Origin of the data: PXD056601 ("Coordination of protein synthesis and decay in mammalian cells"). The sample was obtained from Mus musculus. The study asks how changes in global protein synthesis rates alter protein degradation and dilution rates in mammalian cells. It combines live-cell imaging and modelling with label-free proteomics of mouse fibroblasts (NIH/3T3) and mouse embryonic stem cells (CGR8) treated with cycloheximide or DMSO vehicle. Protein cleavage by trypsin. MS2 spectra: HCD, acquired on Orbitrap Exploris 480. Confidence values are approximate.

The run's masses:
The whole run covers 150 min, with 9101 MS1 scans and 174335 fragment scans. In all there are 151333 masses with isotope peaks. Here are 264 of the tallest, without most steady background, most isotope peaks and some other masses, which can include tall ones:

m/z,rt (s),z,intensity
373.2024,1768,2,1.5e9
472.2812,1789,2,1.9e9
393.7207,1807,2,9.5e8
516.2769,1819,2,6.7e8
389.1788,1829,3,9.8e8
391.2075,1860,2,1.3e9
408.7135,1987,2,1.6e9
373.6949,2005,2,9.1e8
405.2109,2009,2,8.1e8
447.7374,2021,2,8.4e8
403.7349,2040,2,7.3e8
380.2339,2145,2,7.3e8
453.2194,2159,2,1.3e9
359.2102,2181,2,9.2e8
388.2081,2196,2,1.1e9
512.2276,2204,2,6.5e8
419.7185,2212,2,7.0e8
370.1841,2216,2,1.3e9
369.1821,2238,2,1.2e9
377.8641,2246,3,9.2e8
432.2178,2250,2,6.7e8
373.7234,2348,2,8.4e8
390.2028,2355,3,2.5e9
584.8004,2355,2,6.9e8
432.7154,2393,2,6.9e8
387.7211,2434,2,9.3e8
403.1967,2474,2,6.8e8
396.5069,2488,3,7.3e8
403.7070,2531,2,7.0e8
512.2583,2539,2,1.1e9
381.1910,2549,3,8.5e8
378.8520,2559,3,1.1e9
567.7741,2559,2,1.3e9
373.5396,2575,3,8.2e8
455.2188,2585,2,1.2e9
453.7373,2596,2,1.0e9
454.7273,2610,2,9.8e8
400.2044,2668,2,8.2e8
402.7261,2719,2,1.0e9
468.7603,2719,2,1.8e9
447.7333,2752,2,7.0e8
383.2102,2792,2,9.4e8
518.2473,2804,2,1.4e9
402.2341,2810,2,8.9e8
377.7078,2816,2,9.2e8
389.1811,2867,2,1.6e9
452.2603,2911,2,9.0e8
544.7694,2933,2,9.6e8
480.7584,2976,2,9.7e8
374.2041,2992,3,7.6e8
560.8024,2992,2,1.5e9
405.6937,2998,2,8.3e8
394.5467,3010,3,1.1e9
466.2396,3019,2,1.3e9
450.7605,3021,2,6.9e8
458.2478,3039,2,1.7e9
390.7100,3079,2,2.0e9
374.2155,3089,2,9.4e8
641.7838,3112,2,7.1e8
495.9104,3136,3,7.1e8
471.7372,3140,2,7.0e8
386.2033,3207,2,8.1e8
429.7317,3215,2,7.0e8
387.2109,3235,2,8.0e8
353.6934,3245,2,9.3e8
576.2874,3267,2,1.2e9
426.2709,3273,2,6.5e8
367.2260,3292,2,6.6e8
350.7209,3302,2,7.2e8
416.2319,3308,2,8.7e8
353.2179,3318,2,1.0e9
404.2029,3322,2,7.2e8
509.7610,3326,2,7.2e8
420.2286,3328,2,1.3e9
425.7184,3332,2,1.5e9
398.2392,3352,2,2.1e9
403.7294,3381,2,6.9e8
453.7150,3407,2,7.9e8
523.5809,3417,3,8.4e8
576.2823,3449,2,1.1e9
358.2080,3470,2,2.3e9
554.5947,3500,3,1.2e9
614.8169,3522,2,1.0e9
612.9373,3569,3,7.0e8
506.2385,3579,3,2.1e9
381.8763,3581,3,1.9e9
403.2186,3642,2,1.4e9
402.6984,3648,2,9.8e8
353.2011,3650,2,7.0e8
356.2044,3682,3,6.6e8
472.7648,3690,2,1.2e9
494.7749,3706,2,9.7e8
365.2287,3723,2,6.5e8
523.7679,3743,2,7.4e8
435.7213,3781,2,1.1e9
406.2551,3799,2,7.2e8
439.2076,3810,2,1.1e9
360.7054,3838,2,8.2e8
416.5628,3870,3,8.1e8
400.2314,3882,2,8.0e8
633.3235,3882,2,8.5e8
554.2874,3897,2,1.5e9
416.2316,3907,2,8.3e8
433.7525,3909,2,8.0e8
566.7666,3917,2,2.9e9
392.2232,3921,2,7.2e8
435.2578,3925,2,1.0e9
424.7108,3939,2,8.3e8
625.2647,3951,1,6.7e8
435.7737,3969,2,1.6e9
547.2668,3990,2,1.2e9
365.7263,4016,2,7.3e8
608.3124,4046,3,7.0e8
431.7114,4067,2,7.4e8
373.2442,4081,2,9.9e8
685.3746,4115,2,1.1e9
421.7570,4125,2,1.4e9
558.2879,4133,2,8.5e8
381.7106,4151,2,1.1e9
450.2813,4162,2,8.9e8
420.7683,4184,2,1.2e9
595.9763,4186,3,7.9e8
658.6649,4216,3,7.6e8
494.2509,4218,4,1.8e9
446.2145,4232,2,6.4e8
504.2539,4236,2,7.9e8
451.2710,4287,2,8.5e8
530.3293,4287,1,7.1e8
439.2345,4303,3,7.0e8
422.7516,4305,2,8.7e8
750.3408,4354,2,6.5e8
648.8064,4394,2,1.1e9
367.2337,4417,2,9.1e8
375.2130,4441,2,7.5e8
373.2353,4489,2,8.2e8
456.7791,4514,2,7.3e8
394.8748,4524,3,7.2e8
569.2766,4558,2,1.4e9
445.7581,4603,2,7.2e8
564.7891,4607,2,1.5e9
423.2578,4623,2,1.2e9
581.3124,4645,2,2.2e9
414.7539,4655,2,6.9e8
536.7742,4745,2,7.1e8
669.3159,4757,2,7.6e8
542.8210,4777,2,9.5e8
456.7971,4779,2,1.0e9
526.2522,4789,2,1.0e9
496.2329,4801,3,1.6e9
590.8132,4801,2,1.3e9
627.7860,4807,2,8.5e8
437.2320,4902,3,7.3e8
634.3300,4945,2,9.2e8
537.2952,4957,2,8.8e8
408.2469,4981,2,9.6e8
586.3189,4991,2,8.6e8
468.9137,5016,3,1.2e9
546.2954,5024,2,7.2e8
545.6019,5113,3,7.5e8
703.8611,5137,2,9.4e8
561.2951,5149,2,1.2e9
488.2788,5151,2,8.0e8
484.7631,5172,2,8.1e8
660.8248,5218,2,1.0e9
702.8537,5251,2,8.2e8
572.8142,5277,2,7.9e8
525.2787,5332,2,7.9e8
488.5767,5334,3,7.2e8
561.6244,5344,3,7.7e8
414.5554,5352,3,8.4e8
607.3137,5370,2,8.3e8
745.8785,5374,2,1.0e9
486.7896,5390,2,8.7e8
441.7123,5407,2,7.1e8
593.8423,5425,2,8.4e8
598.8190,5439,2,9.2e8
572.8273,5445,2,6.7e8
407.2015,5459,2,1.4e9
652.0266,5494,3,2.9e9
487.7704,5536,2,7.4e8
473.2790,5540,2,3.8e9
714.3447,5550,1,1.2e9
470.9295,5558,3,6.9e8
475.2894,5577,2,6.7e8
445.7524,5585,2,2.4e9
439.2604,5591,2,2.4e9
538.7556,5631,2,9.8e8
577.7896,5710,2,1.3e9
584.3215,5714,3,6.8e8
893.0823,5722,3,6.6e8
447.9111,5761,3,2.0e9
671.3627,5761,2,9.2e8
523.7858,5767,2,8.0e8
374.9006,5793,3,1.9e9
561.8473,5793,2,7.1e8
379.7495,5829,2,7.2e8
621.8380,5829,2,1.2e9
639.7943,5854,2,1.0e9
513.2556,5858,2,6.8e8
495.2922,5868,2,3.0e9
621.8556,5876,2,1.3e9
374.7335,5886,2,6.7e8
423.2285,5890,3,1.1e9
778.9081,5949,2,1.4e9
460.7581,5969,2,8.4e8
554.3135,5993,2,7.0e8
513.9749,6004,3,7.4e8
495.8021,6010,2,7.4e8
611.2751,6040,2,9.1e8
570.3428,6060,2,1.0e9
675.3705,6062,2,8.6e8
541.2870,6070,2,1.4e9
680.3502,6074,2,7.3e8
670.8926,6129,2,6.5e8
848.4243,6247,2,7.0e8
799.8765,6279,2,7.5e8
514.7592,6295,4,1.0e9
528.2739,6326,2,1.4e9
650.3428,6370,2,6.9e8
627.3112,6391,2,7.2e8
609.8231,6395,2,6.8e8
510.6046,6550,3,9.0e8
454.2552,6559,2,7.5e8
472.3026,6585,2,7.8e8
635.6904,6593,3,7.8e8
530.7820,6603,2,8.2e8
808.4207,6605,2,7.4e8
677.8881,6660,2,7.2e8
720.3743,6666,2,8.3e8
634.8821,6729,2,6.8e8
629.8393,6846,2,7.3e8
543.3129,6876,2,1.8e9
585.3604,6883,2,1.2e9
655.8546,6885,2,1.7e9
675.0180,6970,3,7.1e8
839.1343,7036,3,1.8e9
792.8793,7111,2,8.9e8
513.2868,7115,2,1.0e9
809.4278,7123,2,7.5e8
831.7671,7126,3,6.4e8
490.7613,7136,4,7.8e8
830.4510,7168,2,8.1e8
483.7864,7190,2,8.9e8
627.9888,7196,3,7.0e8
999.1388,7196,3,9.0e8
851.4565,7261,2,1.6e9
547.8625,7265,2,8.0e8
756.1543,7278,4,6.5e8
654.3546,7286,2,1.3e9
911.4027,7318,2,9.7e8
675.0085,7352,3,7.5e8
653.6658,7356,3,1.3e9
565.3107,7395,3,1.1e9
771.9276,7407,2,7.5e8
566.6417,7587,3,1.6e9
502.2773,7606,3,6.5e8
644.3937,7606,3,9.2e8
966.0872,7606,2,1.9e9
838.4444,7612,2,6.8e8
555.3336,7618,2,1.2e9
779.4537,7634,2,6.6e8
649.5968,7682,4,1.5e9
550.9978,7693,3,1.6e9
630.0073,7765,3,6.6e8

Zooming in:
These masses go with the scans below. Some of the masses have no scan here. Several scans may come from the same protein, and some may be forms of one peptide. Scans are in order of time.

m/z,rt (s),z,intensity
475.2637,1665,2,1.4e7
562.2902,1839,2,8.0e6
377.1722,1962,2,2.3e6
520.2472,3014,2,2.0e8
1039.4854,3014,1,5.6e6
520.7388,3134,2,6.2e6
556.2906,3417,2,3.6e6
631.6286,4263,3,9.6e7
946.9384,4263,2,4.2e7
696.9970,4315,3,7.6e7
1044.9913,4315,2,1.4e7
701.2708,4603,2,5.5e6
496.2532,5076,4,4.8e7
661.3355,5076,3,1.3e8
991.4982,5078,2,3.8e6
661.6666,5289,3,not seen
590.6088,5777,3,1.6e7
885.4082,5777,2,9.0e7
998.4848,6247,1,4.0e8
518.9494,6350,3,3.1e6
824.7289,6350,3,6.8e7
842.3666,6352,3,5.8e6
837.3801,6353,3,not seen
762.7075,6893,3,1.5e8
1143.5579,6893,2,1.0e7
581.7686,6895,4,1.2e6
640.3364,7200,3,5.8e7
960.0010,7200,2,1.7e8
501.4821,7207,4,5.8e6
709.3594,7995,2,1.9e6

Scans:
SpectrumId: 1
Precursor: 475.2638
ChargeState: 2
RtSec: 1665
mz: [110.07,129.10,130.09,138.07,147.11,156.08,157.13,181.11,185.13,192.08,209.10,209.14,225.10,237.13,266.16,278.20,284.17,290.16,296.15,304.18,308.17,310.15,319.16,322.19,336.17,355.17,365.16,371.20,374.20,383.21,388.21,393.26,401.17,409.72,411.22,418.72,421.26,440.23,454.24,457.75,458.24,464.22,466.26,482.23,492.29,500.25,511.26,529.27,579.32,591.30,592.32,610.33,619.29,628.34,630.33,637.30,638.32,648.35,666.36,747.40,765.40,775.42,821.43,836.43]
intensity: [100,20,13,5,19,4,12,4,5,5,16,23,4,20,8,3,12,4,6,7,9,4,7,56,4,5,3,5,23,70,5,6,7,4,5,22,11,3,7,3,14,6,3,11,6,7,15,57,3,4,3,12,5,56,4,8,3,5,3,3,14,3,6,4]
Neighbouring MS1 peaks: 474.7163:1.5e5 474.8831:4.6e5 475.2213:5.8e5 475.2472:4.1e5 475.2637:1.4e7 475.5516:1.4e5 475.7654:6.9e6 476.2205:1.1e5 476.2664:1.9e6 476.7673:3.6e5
Proposed peptide: LAHVASSHK (0.99)
Source protein: Myosin-9 (Myh9, Q8VDD5) (or a close relative)
Peak labels:
* 147.11 = y1
* 284.17 = y2
* 371.20 = y3
* 458.24 = y4
* 529.27 = y5
* 628.34 = y6
* 765.40 = y7
* 383.21 = y7 2+
* 836.43 = y8
* 418.72 = y8 2+
* 185.13 = b2
* 322.19 = b3
* 421.26 = b4
* 492.29 = b5
* 579.32 = b6
* 666.36 = b7
* 129.10 = y1-H2O
* 130.09 = y1-NH3
* 266.16 = y2-H2O
* 440.23 = y4-H2O
* 511.26 = y5-H2O
* 610.33 = y6-H2O
* 374.20 = y7-H2O 2+
* 409.72 = y8-H2O 2+
* 304.18 = b3-H2O
* 648.35 = b7-H2O
* 157.13 = a2
* 393.26 = a4
* 466.26 = precursor-H2O 2+
* 181.11 = int. AH-CO
* 209.10 = int. AH
* 209.14 = int. HV-CO
* 225.10 = int. SH
* 237.13 = int. HV
* 308.17 = int. AHV
* 110.07 = H immonium

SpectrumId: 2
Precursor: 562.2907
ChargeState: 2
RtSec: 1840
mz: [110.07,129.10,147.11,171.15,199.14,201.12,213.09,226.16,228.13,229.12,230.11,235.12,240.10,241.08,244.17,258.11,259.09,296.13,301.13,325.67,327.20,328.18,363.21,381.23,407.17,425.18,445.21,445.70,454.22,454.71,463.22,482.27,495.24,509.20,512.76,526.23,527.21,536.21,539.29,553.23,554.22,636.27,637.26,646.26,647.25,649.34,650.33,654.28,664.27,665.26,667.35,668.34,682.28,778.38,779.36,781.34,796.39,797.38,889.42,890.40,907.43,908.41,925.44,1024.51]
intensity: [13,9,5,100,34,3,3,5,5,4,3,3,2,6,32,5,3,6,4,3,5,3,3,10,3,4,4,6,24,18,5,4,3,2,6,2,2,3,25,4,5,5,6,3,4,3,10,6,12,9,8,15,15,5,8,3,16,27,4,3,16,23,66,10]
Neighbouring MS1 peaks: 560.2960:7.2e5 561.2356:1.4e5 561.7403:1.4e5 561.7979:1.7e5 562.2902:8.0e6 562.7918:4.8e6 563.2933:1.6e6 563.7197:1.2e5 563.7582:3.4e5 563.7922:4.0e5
Proposed peptide: VVQ(+0.98)EQGTHPK (0.75) or VVQEQ(+0.98)GTHPK (0.20)
These differ only in where the modification sits.
Source protein: Myosin-9 (Myh9, Q8VDD5)
Peak labels (top candidate):
* 147.11 = y1
* 244.17 = y2
* 381.23 = y3
* 482.27 = y4
* 539.29 = y5
* 667.35 = y6
* 796.39 = y7
* 925.44 = y8
* 463.22 = y8 2+
* 1024.51 = y9
* 512.76 = y9 2+
* 199.14 = b2
* 328.18 = b3
* 129.10 = y1-H2O
* 226.16 = y2-H2O
* 363.21 = y3-H2O
* 649.34 = y6-H2O
* 650.33 = y6-NH3
* 325.67 = y6-NH3 2+
* 778.38 = y7-H2O
* 779.36 = y7-NH3
* 907.43 = y8-H2O
* 908.41 = y8-NH3
* 454.22 = y8-H2O 2+
* 454.71 = y8-NH3 2+
* 171.15 = a2
* 201.12 = int. VQ(+0.98)-CO
* 229.12 = int. VQ(+0.98)
* 230.11 = int. EQ-CO
* 235.12 = int. HP
* 240.10 = int. EQ-H2O
* 241.08 = int. Q(+0.98)E-H2O
* 258.11 = int. EQ
* 259.09 = int. Q(+0.98)E
* 296.13 = int. GTH
* 110.07 = H immonium

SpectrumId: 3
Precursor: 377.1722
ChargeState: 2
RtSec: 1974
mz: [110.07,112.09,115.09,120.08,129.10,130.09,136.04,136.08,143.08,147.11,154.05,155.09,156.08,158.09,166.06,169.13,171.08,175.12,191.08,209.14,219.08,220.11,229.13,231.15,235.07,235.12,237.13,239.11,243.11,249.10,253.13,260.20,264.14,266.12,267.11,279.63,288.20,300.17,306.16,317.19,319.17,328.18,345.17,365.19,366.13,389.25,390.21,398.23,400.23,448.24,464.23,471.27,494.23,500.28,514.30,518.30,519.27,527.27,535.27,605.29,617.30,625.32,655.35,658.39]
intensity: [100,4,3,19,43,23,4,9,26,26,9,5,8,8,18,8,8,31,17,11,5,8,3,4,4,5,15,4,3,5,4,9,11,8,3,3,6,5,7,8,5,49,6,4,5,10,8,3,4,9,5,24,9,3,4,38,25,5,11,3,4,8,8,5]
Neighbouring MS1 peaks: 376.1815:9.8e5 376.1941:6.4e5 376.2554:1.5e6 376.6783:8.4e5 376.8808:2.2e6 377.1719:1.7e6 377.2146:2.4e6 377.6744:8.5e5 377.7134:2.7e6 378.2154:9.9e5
Proposed peptide: SMAM(+15.99)AAR (0.50) or SM(+15.99)AMAAR (0.40)
These differ only in where the modification sits.
Source protein: Myosin-9 (Myh9, Q8VDD5)
Peak labels (top candidate):
* 175.12 = y1
* 317.19 = y3
* 464.23 = y4
* 535.27 = y5
* 219.08 = b2
* 158.09 = y1-NH3
* 229.13 = y2-NH3
* 300.17 = y3-NH3
* 400.23 = y4-CH4SO
* 471.27 = y5-CH4SO
* 191.08 = a2
* 345.17 = precursor-CH4SO 2+
* 112.09 = R-NH3 immonium

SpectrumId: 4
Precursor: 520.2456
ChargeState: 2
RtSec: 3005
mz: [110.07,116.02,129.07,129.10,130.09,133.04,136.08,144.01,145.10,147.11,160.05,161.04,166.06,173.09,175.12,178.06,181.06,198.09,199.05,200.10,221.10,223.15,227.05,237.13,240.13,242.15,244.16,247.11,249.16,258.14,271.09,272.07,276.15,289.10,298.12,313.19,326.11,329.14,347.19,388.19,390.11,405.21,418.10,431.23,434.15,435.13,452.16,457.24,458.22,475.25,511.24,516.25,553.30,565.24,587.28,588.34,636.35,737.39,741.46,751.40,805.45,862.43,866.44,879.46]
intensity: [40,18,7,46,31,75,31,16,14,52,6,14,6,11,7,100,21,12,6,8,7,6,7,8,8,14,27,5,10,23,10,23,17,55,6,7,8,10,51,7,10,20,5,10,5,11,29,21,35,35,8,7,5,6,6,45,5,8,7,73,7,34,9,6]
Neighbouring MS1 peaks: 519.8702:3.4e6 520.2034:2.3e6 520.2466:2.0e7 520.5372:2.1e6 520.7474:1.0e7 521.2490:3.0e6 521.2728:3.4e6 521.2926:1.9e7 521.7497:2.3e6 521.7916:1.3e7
Proposed peptide: C(+57.02)QYLQAEK (0.99)
Source protein: Myosin-9 (Myh9, Q8VDD5)
Peak labels:
* 147.11 = y1
* 276.15 = y2
* 347.19 = y3
* 475.25 = y4
* 588.34 = y5
* 751.40 = y6
* 879.46 = y7
* 289.10 = b2
* 452.16 = b3
* 565.24 = b4
* 129.10 = y1-H2O
* 130.09 = y1-NH3
* 258.14 = y2-H2O
* 457.24 = y4-H2O
* 458.22 = y4-NH3
* 862.43 = y7-NH3
* 431.23 = y7-H2O 2+
* 271.09 = b2-H2O
* 272.07 = b2-NH3
* 434.15 = b3-H2O
* 435.13 = b3-NH3
* 133.04 = a1
* 511.24 = precursor-H2O 2+
* 200.10 = int. QA
* 242.15 = int. LQ
* 313.19 = int. LQA
* 329.14 = int. QAE
* 405.21 = int. QYL
* 136.08 = Y immonium

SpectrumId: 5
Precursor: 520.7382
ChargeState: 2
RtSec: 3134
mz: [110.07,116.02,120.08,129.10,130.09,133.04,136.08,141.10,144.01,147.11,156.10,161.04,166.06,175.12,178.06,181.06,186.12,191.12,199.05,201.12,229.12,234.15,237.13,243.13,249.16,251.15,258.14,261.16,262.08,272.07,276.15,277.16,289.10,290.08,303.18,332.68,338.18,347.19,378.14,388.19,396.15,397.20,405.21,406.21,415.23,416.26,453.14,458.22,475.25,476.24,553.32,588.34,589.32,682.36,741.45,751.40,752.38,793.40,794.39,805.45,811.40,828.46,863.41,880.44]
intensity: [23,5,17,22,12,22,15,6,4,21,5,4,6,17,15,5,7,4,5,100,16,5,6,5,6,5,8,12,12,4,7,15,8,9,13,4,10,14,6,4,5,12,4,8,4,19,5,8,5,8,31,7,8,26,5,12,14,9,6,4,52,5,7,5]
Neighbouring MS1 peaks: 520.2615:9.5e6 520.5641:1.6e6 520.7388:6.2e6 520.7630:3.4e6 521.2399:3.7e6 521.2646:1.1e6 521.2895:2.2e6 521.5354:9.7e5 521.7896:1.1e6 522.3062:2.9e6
Relative to scan 4, this peptide measures about 0.99 Da heavier. Shared peaks include that scan's y1, y2, y3, y4 and y6. Moved by the same mass: scan 4's b2 to 290.08, b3 to 453.14, y7 to 880.44.
Proposed peptide: C(+57.02)Q(+0.98)YLQAEK (0.65) or C(+57.02)QYLQ(+0.98)AEK (0.30)
These differ only in where the modification sits.
Source protein: Myosin-9 (Myh9, Q8VDD5)
Peak labels (top candidate):
* 147.11 = y1
* 276.15 = y2
* 347.19 = y3
* 475.25 = y4
* 751.40 = y6
* 880.44 = y7
* 290.08 = b2
* 453.14 = b3
* 129.10 = y1-H2O
* 130.09 = y1-NH3
* 258.14 = y2-H2O
* 458.22 = y4-NH3
* 863.41 = y7-NH3
* 272.07 = b2-H2O
* 133.04 = a1
* 262.08 = a2
* 405.21 = int. YLQ
* 136.08 = Y immonium

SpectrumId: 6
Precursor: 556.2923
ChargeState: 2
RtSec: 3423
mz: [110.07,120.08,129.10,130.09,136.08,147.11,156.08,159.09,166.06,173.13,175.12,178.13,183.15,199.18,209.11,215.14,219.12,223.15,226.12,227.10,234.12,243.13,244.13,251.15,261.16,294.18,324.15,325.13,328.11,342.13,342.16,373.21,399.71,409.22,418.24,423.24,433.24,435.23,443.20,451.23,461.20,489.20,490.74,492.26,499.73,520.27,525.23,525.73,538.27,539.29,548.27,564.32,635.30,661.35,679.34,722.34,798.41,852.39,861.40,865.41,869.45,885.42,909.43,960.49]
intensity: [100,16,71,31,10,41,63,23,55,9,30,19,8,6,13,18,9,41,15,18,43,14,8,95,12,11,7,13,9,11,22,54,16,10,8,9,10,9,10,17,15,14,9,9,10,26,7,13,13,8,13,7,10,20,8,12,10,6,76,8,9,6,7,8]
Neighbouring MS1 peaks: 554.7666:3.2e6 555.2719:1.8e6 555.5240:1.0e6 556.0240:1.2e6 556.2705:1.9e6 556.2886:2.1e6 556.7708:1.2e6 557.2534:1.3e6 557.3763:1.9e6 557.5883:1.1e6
Proposed peptide: LEAHIDTANK (0.99)
Source protein: Myosin-9 (Myh9, Q8VDD5)
Peak labels:
* 147.11 = y1
* 261.16 = y2
* 433.24 = y4
* 548.27 = y5
* 661.35 = y6
* 798.41 = y7
* 399.71 = y7 2+
* 869.45 = y8
* 435.23 = y8 2+
* 243.13 = b2
* 451.23 = b4
* 679.34 = b6
* 129.10 = y1-H2O
* 130.09 = y1-NH3
* 244.13 = y2-NH3
* 215.14 = a2
* 423.24 = a4
* 110.07 = H immonium

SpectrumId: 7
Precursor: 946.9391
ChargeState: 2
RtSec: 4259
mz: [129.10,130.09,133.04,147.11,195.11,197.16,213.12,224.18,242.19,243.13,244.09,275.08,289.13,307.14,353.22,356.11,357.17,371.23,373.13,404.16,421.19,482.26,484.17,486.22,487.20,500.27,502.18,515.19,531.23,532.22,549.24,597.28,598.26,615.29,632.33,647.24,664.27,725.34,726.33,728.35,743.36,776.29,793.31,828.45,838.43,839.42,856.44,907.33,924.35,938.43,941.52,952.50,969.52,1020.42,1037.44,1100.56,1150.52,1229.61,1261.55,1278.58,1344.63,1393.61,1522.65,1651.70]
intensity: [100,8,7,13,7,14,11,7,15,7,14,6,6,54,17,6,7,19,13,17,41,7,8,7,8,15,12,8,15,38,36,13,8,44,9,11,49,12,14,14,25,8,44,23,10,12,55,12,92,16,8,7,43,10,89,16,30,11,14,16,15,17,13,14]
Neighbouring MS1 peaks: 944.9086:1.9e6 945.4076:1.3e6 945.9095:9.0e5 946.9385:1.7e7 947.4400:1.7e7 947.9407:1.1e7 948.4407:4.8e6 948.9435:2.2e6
Proposed peptide: KLEEDQIIMEDQNC(+57.02)K (0.99)
Source protein: Myosin-9 (Myh9, Q8VDD5)
Peak labels:
* 147.11 = y1
* 307.14 = y2
* 421.19 = y3
* 549.24 = y4
* 664.27 = y5
* 793.31 = y6
* 924.35 = y7
* 1037.44 = y8
* 1150.52 = y9
* 1278.58 = y10
* 1393.61 = y11
* 1522.65 = y12
* 1651.70 = y13
* 242.19 = b2
* 371.23 = b3
* 500.27 = b4
* 743.36 = b6
* 856.44 = b7
* 969.52 = b8
* 1100.56 = b9
* 1229.61 = b10
* 1344.63 = b11
* 129.10 = y1-H2O
* 130.09 = y1-NH3
* 289.13 = y2-H2O
* 404.16 = y3-NH3
* 531.23 = y4-H2O
* 532.22 = y4-NH3
* 647.24 = y5-NH3
* 776.29 = y6-NH3
* 907.33 = y7-NH3
* 1020.42 = y8-NH3
* 1261.55 = y10-NH3
* 224.18 = b2-H2O
* 353.22 = b3-H2O
* 482.26 = b4-H2O
* 725.34 = b6-H2O
* 726.33 = b6-NH3
* 838.43 = b7-H2O
* 839.42 = b7-NH3
* 952.50 = b8-NH3
* 828.45 = a7
* 941.52 = a8
* 938.43 = precursor-NH3 2+
* 243.13 = int. LE
* 244.09 = int. DQ
* 275.08 = int. NC(+57.02)
* 357.17 = int. DQI
* 373.13 = int. EDQ
* 486.22 = int. EDQI
* 502.18 = int. EEDQ
* 133.04 = C(cam) immonium

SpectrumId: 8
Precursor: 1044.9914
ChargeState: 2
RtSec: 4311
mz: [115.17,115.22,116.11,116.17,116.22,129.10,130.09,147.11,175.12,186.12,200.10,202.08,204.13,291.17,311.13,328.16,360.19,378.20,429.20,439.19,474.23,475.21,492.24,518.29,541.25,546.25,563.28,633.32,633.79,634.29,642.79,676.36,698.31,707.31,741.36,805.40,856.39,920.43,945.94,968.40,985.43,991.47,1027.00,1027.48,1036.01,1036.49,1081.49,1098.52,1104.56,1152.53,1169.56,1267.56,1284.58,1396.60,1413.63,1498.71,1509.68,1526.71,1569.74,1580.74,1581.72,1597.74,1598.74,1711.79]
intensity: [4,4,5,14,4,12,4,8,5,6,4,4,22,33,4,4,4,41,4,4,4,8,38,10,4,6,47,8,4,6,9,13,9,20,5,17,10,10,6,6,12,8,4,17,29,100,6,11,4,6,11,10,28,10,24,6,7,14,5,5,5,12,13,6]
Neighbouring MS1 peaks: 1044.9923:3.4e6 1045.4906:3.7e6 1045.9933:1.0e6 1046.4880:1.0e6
Proposed peptide: QAQQERDELADEIANSSGK (0.99)
Source protein: Myosin-9 (Myh9, Q8VDD5)
Peak labels:
* 147.11 = y1
* 204.13 = y2
* 291.17 = y3
* 378.20 = y4
* 492.24 = y5
* 563.28 = y6
* 676.36 = y7
* 805.40 = y8
* 920.43 = y9
* 991.47 = y10
* 1104.56 = y11
* 200.10 = b2
* 328.16 = b3
* 741.36 = b6
* 856.39 = b7
* 985.43 = b8
* 1098.52 = b9
* 1169.56 = b10
* 1284.58 = b11
* 642.79 = b11 2+
* 1413.63 = b12
* 707.31 = b12 2+
* 1526.71 = b13
* 1597.74 = b14
* 1711.79 = b15
* 129.10 = y1-H2O
* 130.09 = y1-NH3
* 186.12 = y2-H2O
* 360.19 = y4-H2O
* 474.23 = y5-H2O
* 475.21 = y5-NH3
* 546.25 = y6-NH3
* 311.13 = b3-NH3
* 439.19 = b4-NH3
* 968.40 = b8-NH3
* 1081.49 = b9-NH3
* 541.25 = b9-NH3 2+
* 1152.53 = b10-NH3
* 1267.56 = b11-NH3
* 633.79 = b11-H2O 2+
* 634.29 = b11-NH3 2+
* 1396.60 = b12-NH3
* 698.31 = b12-H2O 2+
* 1509.68 = b13-NH3
* 1498.71 = a13
* 1569.74 = a14
* 1036.49 = precursor-NH3 2+
* 202.08 = int. NS
* 429.20 = int. DELA
* 1598.74 = b14 M+1

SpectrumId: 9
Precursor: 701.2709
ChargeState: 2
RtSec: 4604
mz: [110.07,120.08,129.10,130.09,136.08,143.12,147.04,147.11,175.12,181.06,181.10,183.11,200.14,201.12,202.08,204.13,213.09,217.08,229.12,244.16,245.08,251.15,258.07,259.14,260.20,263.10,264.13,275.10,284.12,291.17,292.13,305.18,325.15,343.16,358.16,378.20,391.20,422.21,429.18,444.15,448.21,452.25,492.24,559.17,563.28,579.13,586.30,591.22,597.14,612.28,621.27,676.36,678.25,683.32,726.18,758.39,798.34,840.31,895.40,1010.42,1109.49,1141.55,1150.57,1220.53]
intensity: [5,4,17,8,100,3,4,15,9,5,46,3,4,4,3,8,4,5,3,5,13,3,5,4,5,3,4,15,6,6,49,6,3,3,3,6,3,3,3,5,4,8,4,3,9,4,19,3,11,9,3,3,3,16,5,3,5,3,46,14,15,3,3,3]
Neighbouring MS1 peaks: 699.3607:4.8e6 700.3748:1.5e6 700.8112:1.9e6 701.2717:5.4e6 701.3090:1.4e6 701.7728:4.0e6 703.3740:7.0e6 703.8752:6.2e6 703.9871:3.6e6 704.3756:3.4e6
Against scan 8, the neutral mass is about 687.44 Da lighter. Shared peaks include scan 8's y1, y2, y3, y4, y5, y6 and y7. Shifted by that mass: that scan's b11 to 597.14 (b5 here), b12 to 726.18 (b6 here).
Proposed peptide: DELADEIANSSGK with an iron(III) ion in place of three protons (+52.911 Da); the site is not settled (0.90)
Source protein: Myosin-9 (Myh9, Q8VDD5)
Peak labels:
* 147.11 = y1
* 204.13 = y2
* 291.17 = y3
* 378.20 = y4
* 492.24 = y5
* 563.28 = y6
* 676.36 = y7
* 245.08 = b2
* 358.16 = b3
* 597.14 = b5
* 726.18 = b6
* 129.10 = y1-H2O
* 130.09 = y1-NH3
* 579.13 = b5-H2O
* 217.08 = a2

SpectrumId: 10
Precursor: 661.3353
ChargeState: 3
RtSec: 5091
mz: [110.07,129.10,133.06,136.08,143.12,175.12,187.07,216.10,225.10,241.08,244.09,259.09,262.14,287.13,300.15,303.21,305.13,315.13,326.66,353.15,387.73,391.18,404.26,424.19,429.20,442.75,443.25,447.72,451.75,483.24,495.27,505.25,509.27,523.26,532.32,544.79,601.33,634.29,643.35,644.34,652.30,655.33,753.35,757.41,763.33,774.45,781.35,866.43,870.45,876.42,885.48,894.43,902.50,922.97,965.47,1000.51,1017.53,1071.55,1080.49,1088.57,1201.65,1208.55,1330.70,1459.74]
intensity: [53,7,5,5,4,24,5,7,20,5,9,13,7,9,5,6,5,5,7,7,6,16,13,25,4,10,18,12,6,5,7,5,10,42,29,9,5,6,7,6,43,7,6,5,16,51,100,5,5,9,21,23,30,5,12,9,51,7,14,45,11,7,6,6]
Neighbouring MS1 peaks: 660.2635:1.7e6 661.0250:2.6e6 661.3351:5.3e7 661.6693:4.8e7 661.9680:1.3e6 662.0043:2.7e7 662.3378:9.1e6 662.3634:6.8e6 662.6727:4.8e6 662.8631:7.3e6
Proposed peptide: HSQAVEELADQLEQTKR (0.99)
Source protein: Myosin-9 (Myh9, Q8VDD5)
Peak labels:
* 175.12 = y1
* 303.21 = y2
* 404.26 = y3
* 532.32 = y4
* 774.45 = y6
* 387.73 = y6 2+
* 902.50 = y7
* 451.75 = y7 2+
* 1017.53 = y8
* 509.27 = y8 2+
* 1088.57 = y9
* 544.79 = y9 2+
* 1201.65 = y10
* 601.33 = y10 2+
* 1330.70 = y11
* 1459.74 = y12
* 922.97 = y16 2+
* 225.10 = b2
* 353.15 = b3
* 424.19 = b4
* 523.26 = b5
* 262.14 = b5 2+
* 652.30 = b6
* 326.66 = b6 2+
* 781.35 = b7
* 391.18 = b7 2+
* 894.43 = b8
* 447.72 = b8 2+
* 965.47 = b9
* 483.24 = b9 2+
* 1080.49 = b10
* 1208.55 = b11
* 643.35 = y5-H2O
* 644.34 = y5-NH3
* 885.48 = y7-NH3
* 442.75 = y7-H2O 2+
* 443.25 = y7-NH3 2+
* 1000.51 = y8-NH3
* 1071.55 = y9-NH3
* 870.45 = y15-H2O 2+
* 505.25 = b5-H2O
* 634.29 = b6-H2O
* 763.33 = b7-H2O
* 876.42 = b8-H2O
* 495.27 = a5
* 753.35 = a7
* 866.43 = a8
* 655.33 = precursor-H2O 3+
* 187.07 = int. AD
* 216.10 = int. SQ
* 241.08 = int. EE-H2O
* 244.09 = int. DQ
* 259.09 = int. EE
* 287.13 = int. SQA
* 300.15 = int. AVE
* 315.13 = int. ADQ
* 429.20 = int. AVEE
* 110.07 = H immonium

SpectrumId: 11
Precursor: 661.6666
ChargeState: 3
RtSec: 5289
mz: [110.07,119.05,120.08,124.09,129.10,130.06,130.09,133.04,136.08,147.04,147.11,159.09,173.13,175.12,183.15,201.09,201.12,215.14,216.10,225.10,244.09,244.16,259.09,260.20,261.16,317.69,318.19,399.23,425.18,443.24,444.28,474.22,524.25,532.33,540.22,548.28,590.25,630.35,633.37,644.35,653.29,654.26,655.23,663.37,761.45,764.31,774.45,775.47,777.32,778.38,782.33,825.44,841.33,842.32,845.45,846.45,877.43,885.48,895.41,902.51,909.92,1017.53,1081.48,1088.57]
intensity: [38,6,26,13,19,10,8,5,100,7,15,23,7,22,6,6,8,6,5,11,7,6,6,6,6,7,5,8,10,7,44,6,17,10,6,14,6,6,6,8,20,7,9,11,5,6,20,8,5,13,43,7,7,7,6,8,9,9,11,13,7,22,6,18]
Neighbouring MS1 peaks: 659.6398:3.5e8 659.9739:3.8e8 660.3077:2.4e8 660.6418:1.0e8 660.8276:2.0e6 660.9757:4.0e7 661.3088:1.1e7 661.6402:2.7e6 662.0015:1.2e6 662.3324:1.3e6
Compared with scan 10, this peptide measures about 0.99 Da heavier. The peaks in common include scan 10's b2, y1, y6, y7, y8 and y9. Shifted by that mass: scan 10's b4 to 425.18, b5 to 524.25, b6 to 653.29, b7 to 782.33, b8 to 895.41.
Proposed peptide: HSQ(+0.98)AVEELADQLEQTKR (0.95)
Source protein: Myosin-9 (Myh9, Q8VDD5)
Peak labels:
* 175.12 = y1
* 774.45 = y6
* 902.51 = y7
* 1017.53 = y8
* 1088.57 = y9
* 225.10 = b2
* 425.18 = b4
* 524.25 = b5
* 653.29 = b6
* 782.33 = b7
* 895.41 = b8
* 1081.48 = b10
* 885.48 = y7-NH3
* 443.24 = y7-NH3 2+
* 110.07 = H immonium

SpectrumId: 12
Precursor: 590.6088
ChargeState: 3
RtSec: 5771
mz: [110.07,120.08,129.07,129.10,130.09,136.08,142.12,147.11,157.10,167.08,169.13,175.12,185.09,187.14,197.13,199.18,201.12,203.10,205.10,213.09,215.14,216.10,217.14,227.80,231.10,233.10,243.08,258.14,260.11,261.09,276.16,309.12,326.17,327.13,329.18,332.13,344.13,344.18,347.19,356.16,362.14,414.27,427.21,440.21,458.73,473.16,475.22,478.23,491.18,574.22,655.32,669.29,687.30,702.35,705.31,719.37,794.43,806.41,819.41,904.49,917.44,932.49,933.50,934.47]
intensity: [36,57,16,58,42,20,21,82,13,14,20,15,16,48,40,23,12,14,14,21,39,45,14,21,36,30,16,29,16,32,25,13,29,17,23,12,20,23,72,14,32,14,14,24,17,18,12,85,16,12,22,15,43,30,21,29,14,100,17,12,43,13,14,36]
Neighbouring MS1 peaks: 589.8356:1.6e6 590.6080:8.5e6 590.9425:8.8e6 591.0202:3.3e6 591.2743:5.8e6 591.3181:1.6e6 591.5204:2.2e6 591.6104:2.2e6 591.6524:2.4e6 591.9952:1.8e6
Proposed peptide: LTEMETMQSQLMAEK (0.99)
Source protein: Myosin-9 (Myh9, Q8VDD5)
Peak labels:
* 147.11 = y1
* 276.16 = y2
* 347.19 = y3
* 478.23 = y4
* 719.37 = y6
* 806.41 = y7
* 934.47 = y8
* 215.14 = b2
* 344.18 = b3
* 475.22 = b4
* 705.31 = b6
* 129.10 = y1-H2O
* 130.09 = y1-NH3
* 258.14 = y2-H2O
* 329.18 = y3-H2O
* 702.35 = y6-NH3
* 917.44 = y8-NH3
* 458.73 = y8-H2O 2+
* 197.13 = b2-H2O
* 326.17 = b3-H2O
* 687.30 = b6-H2O
* 187.14 = a2
* 203.10 = int. TE-CO
* 205.10 = int. TM-CO
* 213.09 = int. TE-H2O
* 216.10 = int. QS
* 231.10 = int. TE
* 233.10 = int. TM
* 243.08 = int. EM-H2O
* 260.11 = int. MQ
* 261.09 = int. EM
* 332.13 = int. MAE
* 344.13 = int. TEM-H2O
* 362.14 = int. TEM

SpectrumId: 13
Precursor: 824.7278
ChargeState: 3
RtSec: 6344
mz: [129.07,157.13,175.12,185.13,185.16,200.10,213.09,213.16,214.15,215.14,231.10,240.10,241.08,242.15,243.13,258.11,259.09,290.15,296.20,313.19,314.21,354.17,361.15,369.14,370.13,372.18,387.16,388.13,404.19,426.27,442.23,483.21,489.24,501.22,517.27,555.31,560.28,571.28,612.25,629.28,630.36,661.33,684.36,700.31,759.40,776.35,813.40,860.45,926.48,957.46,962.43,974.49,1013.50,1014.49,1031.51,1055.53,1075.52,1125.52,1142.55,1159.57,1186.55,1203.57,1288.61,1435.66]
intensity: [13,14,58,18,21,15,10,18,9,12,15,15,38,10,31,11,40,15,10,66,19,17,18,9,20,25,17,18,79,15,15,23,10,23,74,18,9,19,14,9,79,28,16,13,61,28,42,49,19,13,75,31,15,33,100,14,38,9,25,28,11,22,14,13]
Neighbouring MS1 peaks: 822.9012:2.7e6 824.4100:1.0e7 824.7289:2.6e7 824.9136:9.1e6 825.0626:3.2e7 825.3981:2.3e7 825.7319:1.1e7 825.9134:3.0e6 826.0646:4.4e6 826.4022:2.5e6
Proposed peptide: IAQLEEELEEEQGNTELINDR (0.99)
Source protein: Myosin-9 (Myh9, Q8VDD5)
Peak labels:
* 175.12 = y1
* 290.15 = y2
* 404.19 = y3
* 517.27 = y4
* 630.36 = y5
* 759.40 = y6
* 860.45 = y7
* 974.49 = y8
* 1031.51 = y9
* 1159.57 = y10
* 1288.61 = y11
* 185.13 = b2
* 313.19 = b3
* 426.27 = b4
* 555.31 = b5
* 684.36 = b6
* 813.40 = b7
* 926.48 = b8
* 1055.53 = b9
* 387.16 = y3-NH3
* 957.46 = y8-NH3
* 1013.50 = y9-H2O
* 1014.49 = y9-NH3
* 1142.55 = y10-NH3
* 571.28 = y10-H2O 2+
* 157.13 = a2
* 200.10 = int. AQ
* 213.09 = int. TE-H2O
* 214.15 = int. QL-CO
* 215.14 = int. LE-CO
* 231.10 = int. TE
* 240.10 = int. EQ-H2O
* 241.08 = int. EE-H2O
* 242.15 = int. QL
* 243.13 = int. LE
* 258.11 = int. EQ
* 259.09 = int. EE
* 354.17 = int. LEE-H2O
* 370.13 = int. EEE-H2O
* 372.18 = int. LEE
* 388.13 = int. EEE
* 442.23 = int. AQLE
* 501.22 = int. LEEE
Looks chimeric with: LVTMQIWDTAGQER, 2+, precursor 824.41. Ions: b2 213.16, b3 314.21, y4 489.24, y5 560.28, y6 661.33, y7 776.35, y8 962.43, y9 1075.52, y10 1203.57, y12 1435.66

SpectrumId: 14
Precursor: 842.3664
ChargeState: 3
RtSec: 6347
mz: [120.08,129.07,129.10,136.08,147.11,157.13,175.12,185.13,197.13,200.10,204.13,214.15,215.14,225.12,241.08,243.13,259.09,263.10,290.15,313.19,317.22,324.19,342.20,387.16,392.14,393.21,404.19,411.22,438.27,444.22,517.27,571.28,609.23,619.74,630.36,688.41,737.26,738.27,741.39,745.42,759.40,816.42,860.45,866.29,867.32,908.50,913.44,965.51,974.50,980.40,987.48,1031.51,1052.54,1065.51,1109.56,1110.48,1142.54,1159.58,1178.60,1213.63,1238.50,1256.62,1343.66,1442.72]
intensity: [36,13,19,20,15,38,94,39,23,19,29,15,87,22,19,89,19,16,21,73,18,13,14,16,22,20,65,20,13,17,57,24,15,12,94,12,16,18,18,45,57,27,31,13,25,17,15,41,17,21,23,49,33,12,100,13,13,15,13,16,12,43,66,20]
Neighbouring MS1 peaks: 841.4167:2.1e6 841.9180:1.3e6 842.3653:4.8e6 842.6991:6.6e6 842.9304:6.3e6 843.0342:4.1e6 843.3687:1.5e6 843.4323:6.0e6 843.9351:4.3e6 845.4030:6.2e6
Against scan 13, this peptide measures about 52.92 Da heavier. The peaks in common include scan 13's y3, y4, y5, y6, y7, y8, y9 and y10. Shifted by that mass: scan 13's b6 to 737.26.
Proposed peptide: IAQLEEELEEEQGNTELINDR, carrying an iron(III) ion in place of three protons (+52.911 Da) at an undetermined site (0.90)
Source protein: Myosin-9 (Myh9, Q8VDD5)
Peak labels:
* 175.12 = y1
* 290.15 = y2
* 404.19 = y3
* 517.27 = y4
* 630.36 = y5
* 759.40 = y6
* 860.45 = y7
* 974.50 = y8
* 1031.51 = y9
* 1159.58 = y10
* 185.13 = b2
* 313.19 = b3
* 737.26 = b6
* 387.16 = y3-NH3
* 741.39 = y6-H2O
* 1142.54 = y10-NH3
* 571.28 = y10-H2O 2+
* 157.13 = a2

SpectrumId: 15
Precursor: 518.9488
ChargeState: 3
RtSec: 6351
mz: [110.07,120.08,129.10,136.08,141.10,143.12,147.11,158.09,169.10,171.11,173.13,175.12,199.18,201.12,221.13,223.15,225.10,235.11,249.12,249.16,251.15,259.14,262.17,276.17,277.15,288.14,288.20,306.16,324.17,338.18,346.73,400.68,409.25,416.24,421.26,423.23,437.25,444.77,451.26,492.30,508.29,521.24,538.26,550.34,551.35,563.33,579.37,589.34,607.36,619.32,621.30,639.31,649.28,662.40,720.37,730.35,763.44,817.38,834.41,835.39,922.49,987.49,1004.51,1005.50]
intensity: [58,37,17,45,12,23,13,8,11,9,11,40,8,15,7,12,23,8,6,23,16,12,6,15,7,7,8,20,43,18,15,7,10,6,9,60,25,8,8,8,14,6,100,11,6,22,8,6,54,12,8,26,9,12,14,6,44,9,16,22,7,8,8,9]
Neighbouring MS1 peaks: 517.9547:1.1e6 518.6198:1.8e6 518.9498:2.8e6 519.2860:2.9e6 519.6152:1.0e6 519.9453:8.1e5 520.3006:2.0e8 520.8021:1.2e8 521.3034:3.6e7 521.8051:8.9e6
Proposed peptide: VSHLLGIN(-17.03)VTDFTR (0.75)
Source protein: Myosin-9 (Myh9, Q8VDD5), if the peptide is right
Peak labels:
* 175.12 = y1
* 276.17 = y2
* 423.23 = y3
* 538.26 = y4
* 639.31 = y5
* 835.39 = y7
* 1005.50 = y9
* 324.17 = b3
* 437.25 = b4
* 550.34 = b5
* 607.36 = b6
* 158.09 = y1-NH3
* 259.14 = y2-NH3
* 521.24 = y4-NH3
* 621.30 = y5-H2O
* 720.37 = y6-H2O
* 817.38 = y7-H2O
* 987.49 = y9-H2O
* 169.10 = b2-H2O
* 306.16 = b3-H2O
* 589.34 = b6-H2O
* 409.25 = a4
* 143.12 = int. LG-CO
* 171.11 = int. LG
* 173.13 = int. VT-CO
* 201.12 = int. VT
* 221.13 = int. FT-CO
* 223.15 = int. HL-CO
* 225.10 = int. SH
* 249.12 = int. FT
* 251.15 = int. HL
* 338.18 = int. SHL
* 421.26 = int. HLLG
* 451.26 = int. SHLL
* 110.07 = H immonium
* 120.08 = F immonium

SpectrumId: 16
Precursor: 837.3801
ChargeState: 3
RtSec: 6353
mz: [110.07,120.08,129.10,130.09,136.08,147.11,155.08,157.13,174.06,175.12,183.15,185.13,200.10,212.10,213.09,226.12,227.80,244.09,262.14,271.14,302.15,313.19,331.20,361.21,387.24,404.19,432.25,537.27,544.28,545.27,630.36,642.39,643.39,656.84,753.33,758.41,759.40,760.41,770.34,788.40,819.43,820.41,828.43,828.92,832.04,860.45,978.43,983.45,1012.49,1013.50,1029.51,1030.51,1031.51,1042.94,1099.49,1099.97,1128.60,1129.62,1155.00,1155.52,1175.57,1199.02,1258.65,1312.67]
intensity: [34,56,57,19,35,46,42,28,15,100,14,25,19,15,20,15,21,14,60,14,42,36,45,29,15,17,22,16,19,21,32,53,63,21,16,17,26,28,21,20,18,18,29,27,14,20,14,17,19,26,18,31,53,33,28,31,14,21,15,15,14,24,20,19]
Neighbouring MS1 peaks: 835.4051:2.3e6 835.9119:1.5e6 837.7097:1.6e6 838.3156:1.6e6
Against scan 13, this peptide measures about 37.96 Da heavier. The peaks in common include scan 13's b2, b3, y1, y3, y5, y6, y7 and y9.
Proposed peptide: IAQLEEELEEEQGNTELINDR with a potassium ion in place of a proton (+37.956 Da); the site is not settled (0.90)
Source protein: Myosin-9 (Myh9, Q8VDD5)
Peak labels:
* 175.12 = y1
* 404.19 = y3
* 630.36 = y5
* 759.40 = y6
* 860.45 = y7
* 1031.51 = y9
* 978.43 = y16 2+
* 1042.94 = y17 2+
* 1099.49 = y18 2+
* 1199.02 = y20 2+
* 185.13 = b2
* 313.19 = b3
* 1013.50 = y9-H2O
* 1155.00 = y19-NH3 2+
* 157.13 = a2

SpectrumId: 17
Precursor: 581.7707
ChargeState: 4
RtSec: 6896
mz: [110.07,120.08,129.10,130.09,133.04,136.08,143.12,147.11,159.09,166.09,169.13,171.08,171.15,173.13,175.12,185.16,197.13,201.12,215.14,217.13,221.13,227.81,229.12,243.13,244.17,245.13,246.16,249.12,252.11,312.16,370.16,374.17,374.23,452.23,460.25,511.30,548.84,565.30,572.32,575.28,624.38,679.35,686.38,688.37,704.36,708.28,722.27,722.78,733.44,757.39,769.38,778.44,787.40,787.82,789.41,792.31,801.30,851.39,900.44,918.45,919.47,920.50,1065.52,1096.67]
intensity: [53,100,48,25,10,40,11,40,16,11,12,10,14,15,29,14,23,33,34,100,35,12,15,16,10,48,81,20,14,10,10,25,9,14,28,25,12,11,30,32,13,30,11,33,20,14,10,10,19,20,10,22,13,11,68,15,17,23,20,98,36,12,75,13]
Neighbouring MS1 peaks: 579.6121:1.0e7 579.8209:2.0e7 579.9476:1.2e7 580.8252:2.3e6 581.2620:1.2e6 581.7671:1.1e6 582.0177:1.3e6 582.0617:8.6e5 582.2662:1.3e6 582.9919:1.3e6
Proposed peptide: VEDMAELTC(+57.02)LNEASVLHNLK with a potassium ion in place of a proton (+37.956 Da) (unlocalised) (0.40)
Source protein: Myosin-9 (Myh9, Q8VDD5) (or a close relative), if the peptide is right
Peak labels:
* 147.11 = y1
* 374.23 = y3
* 511.30 = y4
* 624.38 = y5
* 229.12 = b2
* 129.10 = y1-H2O
* 130.09 = y1-NH3
* 201.12 = a2
* 110.07 = H immonium
* 133.04 = C(cam) immonium

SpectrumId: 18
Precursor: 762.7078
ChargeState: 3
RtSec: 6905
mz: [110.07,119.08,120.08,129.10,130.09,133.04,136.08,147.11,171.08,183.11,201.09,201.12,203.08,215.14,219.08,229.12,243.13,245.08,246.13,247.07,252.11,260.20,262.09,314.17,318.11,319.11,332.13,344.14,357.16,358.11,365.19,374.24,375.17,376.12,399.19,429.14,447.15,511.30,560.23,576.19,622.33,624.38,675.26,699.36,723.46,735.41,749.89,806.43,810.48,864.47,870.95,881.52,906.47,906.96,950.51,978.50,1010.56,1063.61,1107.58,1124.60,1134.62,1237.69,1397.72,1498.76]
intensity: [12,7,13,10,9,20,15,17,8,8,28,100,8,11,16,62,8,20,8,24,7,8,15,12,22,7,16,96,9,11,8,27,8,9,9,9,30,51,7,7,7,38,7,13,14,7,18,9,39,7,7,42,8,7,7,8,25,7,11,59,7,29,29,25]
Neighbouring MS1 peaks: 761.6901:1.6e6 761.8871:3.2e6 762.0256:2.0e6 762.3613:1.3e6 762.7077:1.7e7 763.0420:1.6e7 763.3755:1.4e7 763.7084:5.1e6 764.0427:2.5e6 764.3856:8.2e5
Proposed peptide: VEDMAELTC(+57.02)LNEASVLHNLK (0.99)
Source protein: Myosin-9 (Myh9, Q8VDD5) (or a close relative)
Peak labels:
* 147.11 = y1
* 260.20 = y2
* 374.24 = y3
* 511.30 = y4
* 624.38 = y5
* 723.46 = y6
* 810.48 = y7
* 881.52 = y8
* 1010.56 = y9
* 1124.60 = y10
* 1237.69 = y11
* 1397.72 = y12
* 699.36 = y12 2+
* 1498.76 = y13
* 749.89 = y13 2+
* 806.43 = y14 2+
* 870.95 = y15 2+
* 906.47 = y16 2+
* 229.12 = b2
* 344.14 = b3
* 675.26 = b6
* 129.10 = y1-H2O
* 130.09 = y1-NH3
* 1107.58 = y10-NH3
* 201.12 = a2
* 201.09 = int. AE
* 203.08 = int. MA
* 215.14 = int. LT
* 219.08 = int. DM-CO
* 243.13 = int. EL
* 245.08 = int. ED
* 247.07 = int. DM
* 252.11 = int. HN
* 262.09 = int. TC(+57.02)
* 314.17 = int. AEL
* 318.11 = int. DMA
* 332.13 = int. MAE
* 357.16 = int. LTC(+57.02)-H2O
* 358.11 = int. EDM-H2O
* 365.19 = int. LHN
* 375.17 = int. LTC(+57.02)
* 376.12 = int. EDM
* 447.15 = int. EDMA
* 110.07 = H immonium
* 133.04 = C(cam) immonium

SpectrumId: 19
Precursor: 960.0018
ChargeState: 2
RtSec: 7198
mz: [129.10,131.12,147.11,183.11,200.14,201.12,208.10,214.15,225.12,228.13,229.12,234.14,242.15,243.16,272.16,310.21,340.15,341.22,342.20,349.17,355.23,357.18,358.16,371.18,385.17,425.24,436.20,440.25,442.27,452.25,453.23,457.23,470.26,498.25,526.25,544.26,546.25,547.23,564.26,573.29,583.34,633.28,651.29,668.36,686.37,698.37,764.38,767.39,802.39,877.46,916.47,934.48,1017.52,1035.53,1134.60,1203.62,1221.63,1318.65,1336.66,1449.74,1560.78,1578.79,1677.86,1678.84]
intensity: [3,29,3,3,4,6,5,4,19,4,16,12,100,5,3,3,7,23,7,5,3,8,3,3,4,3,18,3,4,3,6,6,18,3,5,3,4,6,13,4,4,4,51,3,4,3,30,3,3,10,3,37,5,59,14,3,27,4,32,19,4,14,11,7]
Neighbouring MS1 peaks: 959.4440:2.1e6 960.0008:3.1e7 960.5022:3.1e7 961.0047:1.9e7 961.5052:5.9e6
Proposed peptide: LQVELDSVTGLLSQSDSK (0.99)
Source protein: Myosin-9 (Myh9, Q8VDD5)
Peak labels:
* 147.11 = y1
* 234.14 = y2
* 349.17 = y3
* 436.20 = y4
* 564.26 = y5
* 651.29 = y6
* 764.38 = y7
* 877.46 = y8
* 934.48 = y9
* 1035.53 = y10
* 1134.60 = y11
* 1221.63 = y12
* 1336.66 = y13
* 1449.74 = y14
* 1578.79 = y15
* 1677.86 = y16
* 242.15 = b2
* 341.22 = b3
* 470.26 = b4
* 583.34 = b5
* 698.37 = b6
* 129.10 = y1-H2O
* 546.25 = y5-H2O
* 547.23 = y5-NH3
* 633.28 = y6-H2O
* 916.47 = y9-H2O
* 1017.52 = y10-H2O
* 1203.62 = y12-H2O
* 1318.65 = y13-H2O
* 1560.78 = y15-H2O
* 225.12 = b2-NH3
* 452.25 = b4-H2O
* 453.23 = b4-NH3
* 767.39 = b7-H2O
* 214.15 = a2
* 442.27 = a4
* 183.11 = int. VT-H2O
* 200.14 = int. QV-CO
* 201.12 = int. VT
* 228.13 = int. QV
* 229.12 = int. VE
* 272.16 = int. TGL
* 340.15 = int. ELD-H2O
* 342.20 = int. VEL
* 357.18 = int. QVE
* 358.16 = int. ELD
* 457.23 = int. VELD

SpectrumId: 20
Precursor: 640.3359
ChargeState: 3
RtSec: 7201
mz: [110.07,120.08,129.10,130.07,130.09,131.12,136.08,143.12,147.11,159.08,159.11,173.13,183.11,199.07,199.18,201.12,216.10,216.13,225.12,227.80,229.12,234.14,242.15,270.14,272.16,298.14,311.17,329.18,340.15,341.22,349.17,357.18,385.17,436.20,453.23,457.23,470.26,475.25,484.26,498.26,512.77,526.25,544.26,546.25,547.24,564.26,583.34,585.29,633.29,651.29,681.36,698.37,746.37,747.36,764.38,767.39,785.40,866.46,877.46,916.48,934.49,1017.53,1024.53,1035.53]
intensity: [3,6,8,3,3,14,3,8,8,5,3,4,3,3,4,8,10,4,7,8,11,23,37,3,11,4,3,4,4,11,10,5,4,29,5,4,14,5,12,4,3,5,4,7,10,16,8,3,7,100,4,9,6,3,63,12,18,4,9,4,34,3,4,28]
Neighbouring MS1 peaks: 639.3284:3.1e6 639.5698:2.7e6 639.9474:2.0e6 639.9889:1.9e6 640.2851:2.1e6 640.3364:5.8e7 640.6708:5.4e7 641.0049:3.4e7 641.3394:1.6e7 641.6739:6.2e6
The same neutral mass as scan 19, in a different charge state and at about the same time. Recurring here: scan 19's y3, y4, y5, y6, y7, y8, y9 and y10.
Proposed peptide: LQVELDSVTGLLSQSDSK (0.99)
Source protein: Myosin-9 (Myh9, Q8VDD5)
Peak labels:
* 147.11 = y1
* 234.14 = y2
* 349.17 = y3
* 436.20 = y4
* 564.26 = y5
* 651.29 = y6
* 764.38 = y7
* 877.46 = y8
* 934.49 = y9
* 1035.53 = y10
* 242.15 = b2
* 341.22 = b3
* 470.26 = b4
* 583.34 = b5
* 698.37 = b6
* 785.40 = b7
* 129.10 = y1-H2O
* 130.09 = y1-NH3
* 216.13 = y2-H2O
* 546.25 = y5-H2O
* 547.24 = y5-NH3
* 633.29 = y6-H2O
* 746.37 = y7-H2O
* 747.36 = y7-NH3
* 916.48 = y9-H2O
* 1017.53 = y10-H2O
* 225.12 = b2-NH3
* 453.23 = b4-NH3
* 767.39 = b7-H2O
* 866.46 = b8-H2O
* 1024.53 = b10-H2O
* 159.08 = int. TG
* 173.13 = int. VT-CO
* 183.11 = int. VT-H2O
* 201.12 = int. VT
* 216.10 = int. SQ
* 229.12 = int. VE
* 272.16 = int. TGL
* 311.17 = int. LSQ-H2O
* 329.18 = int. LSQ
* 357.18 = int. QVE
* 457.23 = int. VELD

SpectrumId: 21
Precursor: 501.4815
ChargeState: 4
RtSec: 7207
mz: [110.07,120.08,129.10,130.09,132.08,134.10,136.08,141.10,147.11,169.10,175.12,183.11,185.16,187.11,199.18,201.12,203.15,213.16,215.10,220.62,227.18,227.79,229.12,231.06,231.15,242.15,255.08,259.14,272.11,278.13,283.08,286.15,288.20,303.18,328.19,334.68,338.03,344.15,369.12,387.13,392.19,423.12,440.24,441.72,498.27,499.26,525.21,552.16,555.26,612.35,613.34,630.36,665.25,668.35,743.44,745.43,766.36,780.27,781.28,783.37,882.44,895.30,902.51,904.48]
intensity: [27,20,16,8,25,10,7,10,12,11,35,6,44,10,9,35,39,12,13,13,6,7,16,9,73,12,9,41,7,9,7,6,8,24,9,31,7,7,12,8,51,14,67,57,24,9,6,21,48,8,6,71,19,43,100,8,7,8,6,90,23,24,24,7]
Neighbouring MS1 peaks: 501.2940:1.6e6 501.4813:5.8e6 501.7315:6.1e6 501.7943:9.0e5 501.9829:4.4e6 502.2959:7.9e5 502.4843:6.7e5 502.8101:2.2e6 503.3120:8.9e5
Proposed peptide: LQQELDDLLVDLDHQR with an iron(III) ion in place of three protons (+52.911 Da) (unlocalised) (0.90)
Source protein: Myosin-9 (Myh9, Q8VDD5)
Peak labels:
* 175.12 = y1
* 303.18 = y2
* 440.24 = y3
* 220.62 = y3 2+
* 555.26 = y4
* 278.13 = y4 2+
* 668.35 = y5
* 334.68 = y5 2+
* 783.37 = y6
* 392.19 = y6 2+
* 882.44 = y7
* 441.72 = y7 2+
* 498.27 = y8 2+
* 242.15 = b2
* 552.16 = b4
* 665.25 = b5
* 780.27 = b6
* 895.30 = b7
* 286.15 = y2-NH3
* 185.16 = int. LV-CO
* 187.11 = int. VD-CO
* 199.18 = int. LL-CO
* 201.12 = int. LD-CO
* 213.16 = int. LV
* 215.10 = int. VD
* 227.18 = int. LL
* 229.12 = int. LD
* 231.06 = int. DD
* 328.19 = int. LVD
* 344.15 = int. LDD
* 110.07 = H immonium

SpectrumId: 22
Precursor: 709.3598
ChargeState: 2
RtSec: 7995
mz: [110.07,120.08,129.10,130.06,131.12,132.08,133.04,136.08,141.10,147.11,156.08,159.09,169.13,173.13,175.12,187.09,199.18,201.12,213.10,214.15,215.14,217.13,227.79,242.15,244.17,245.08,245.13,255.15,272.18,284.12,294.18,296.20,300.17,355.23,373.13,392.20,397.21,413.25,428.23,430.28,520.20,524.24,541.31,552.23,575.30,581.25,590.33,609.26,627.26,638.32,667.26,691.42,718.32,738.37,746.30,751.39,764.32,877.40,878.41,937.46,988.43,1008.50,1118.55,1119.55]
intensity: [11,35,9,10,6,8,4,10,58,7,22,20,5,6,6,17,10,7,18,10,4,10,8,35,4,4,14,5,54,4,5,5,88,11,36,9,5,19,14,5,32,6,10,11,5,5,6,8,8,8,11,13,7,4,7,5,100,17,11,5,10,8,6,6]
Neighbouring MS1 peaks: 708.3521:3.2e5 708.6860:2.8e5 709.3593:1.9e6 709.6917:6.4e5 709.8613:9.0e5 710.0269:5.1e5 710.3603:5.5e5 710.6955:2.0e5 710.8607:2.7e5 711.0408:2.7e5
Proposed peptide: LWLQIPFFC(+57.02)GH (0.99)
Source protein: Heparan sulfate 2-O-sulfotransferase 1 (Hs2st1, Q8R3H7)
Peak labels:
* 156.08 = y1
* 213.10 = y2
* 373.13 = y3
* 520.20 = y4
* 667.26 = y5
* 764.32 = y6
* 877.40 = y7
* 1118.55 = y9
* 300.17 = b2
* 413.25 = b3
* 541.31 = b4
* 988.43 = y8-NH3
* 272.18 = a2
* 214.15 = int. LQ-CO
* 217.13 = int. PF-CO
* 242.15 = int. LQ
* 245.13 = int. PF
* 355.23 = int. LQI
* 392.20 = int. PFF
* 428.23 = int. WLQ
* 552.23 = int. PFFC(+57.02)
* 110.07 = H immonium
* 120.08 = F immonium
* 133.04 = C(cam) immonium
* 159.09 = W immonium
* 1119.55 = y9 M+1

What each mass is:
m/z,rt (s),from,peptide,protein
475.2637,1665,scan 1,LAHVASSHK,Myh9 (or a close relative)
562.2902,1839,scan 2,VVQ(+0.98)EQGTHPK (site uncertain),Myh9
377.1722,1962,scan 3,SMAM(+15.99)AAR (site uncertain),Myh9
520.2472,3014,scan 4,C(+57.02)QYLQAEK,Myh9
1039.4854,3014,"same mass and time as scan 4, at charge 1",C(+57.02)QYLQAEK,Myh9
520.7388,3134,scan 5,C(+57.02)Q(+0.98)YLQAEK (site uncertain),Myh9
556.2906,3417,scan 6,LEAHIDTANK,Myh9
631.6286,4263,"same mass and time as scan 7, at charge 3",KLEEDQIIMEDQNC(+57.02)K,Myh9
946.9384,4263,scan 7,KLEEDQIIMEDQNC(+57.02)K,Myh9
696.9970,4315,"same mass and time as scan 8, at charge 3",QAQQERDELADEIANSSGK,Myh9
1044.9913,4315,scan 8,QAQQERDELADEIANSSGK,Myh9
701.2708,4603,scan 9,DELADEIANSSGK with an iron(III) ion in place of three protons (+52.911 Da); the site is not settled,Myh9
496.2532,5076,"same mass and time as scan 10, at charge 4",HSQAVEELADQLEQTKR,Myh9
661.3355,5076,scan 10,HSQAVEELADQLEQTKR,Myh9
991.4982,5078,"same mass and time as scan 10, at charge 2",HSQAVEELADQLEQTKR,Myh9
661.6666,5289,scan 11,HSQ(+0.98)AVEELADQLEQTKR,Myh9
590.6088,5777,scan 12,LTEMETMQSQLMAEK,Myh9
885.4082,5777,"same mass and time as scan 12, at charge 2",LTEMETMQSQLMAEK,Myh9
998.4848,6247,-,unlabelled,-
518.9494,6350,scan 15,VSHLLGIN(-17.03)VTDFTR (uncertain),"Myh9, if the peptide is right"
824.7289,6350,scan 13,IAQLEEELEEEQGNTELINDR,Myh9
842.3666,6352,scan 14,"IAQLEEELEEEQGNTELINDR and an iron(III) ion in place of three protons (+52.911 Da), position not fixed by the fragments",Myh9
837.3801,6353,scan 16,IAQLEEELEEEQGNTELINDR + a potassium ion in place of a proton (+37.956 Da) (site open),Myh9
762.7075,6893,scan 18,VEDMAELTC(+57.02)LNEASVLHNLK,Myh9 (or a close relative)
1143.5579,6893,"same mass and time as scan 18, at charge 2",VEDMAELTC(+57.02)LNEASVLHNLK,Myh9 (or a close relative)
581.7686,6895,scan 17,VEDMAELTC(+57.02)LNEASVLHNLK with a potassium ion in place of a proton (+37.956 Da) (unlocalised) (only a guess),"Myh9 (or a close relative), if the peptide is right"
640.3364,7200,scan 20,LQVELDSVTGLLSQSDSK,Myh9
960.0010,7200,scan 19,LQVELDSVTGLLSQSDSK,Myh9
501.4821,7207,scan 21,LQQELDDLLVDLDHQR with an iron(III) ion in place of three protons (+52.911 Da); the site is not settled,Myh9
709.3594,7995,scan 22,LWLQIPFFC(+57.02)GH,Hs2st1

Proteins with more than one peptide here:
- Scans 1, 2, 3, 4, 5, 6, 7, 8, 9, 10, 11, 12, 13, 14, 16, 18, 19, 20 and 21: 14 peptides of Myosin-9 (Myh9, Q8VDD5). These scans cover residues 83-102, 191-199, 546-555, 868-882, 931-938, 975-989, 1194-1210, 1278-1295, 1418-1433, 1606-1612, 1622-1631, 1698-1716 and 1731-1751 of its 1960 residues. 2 of the peptides could also come from a close relative. Scans 15 and 17 may belong here too.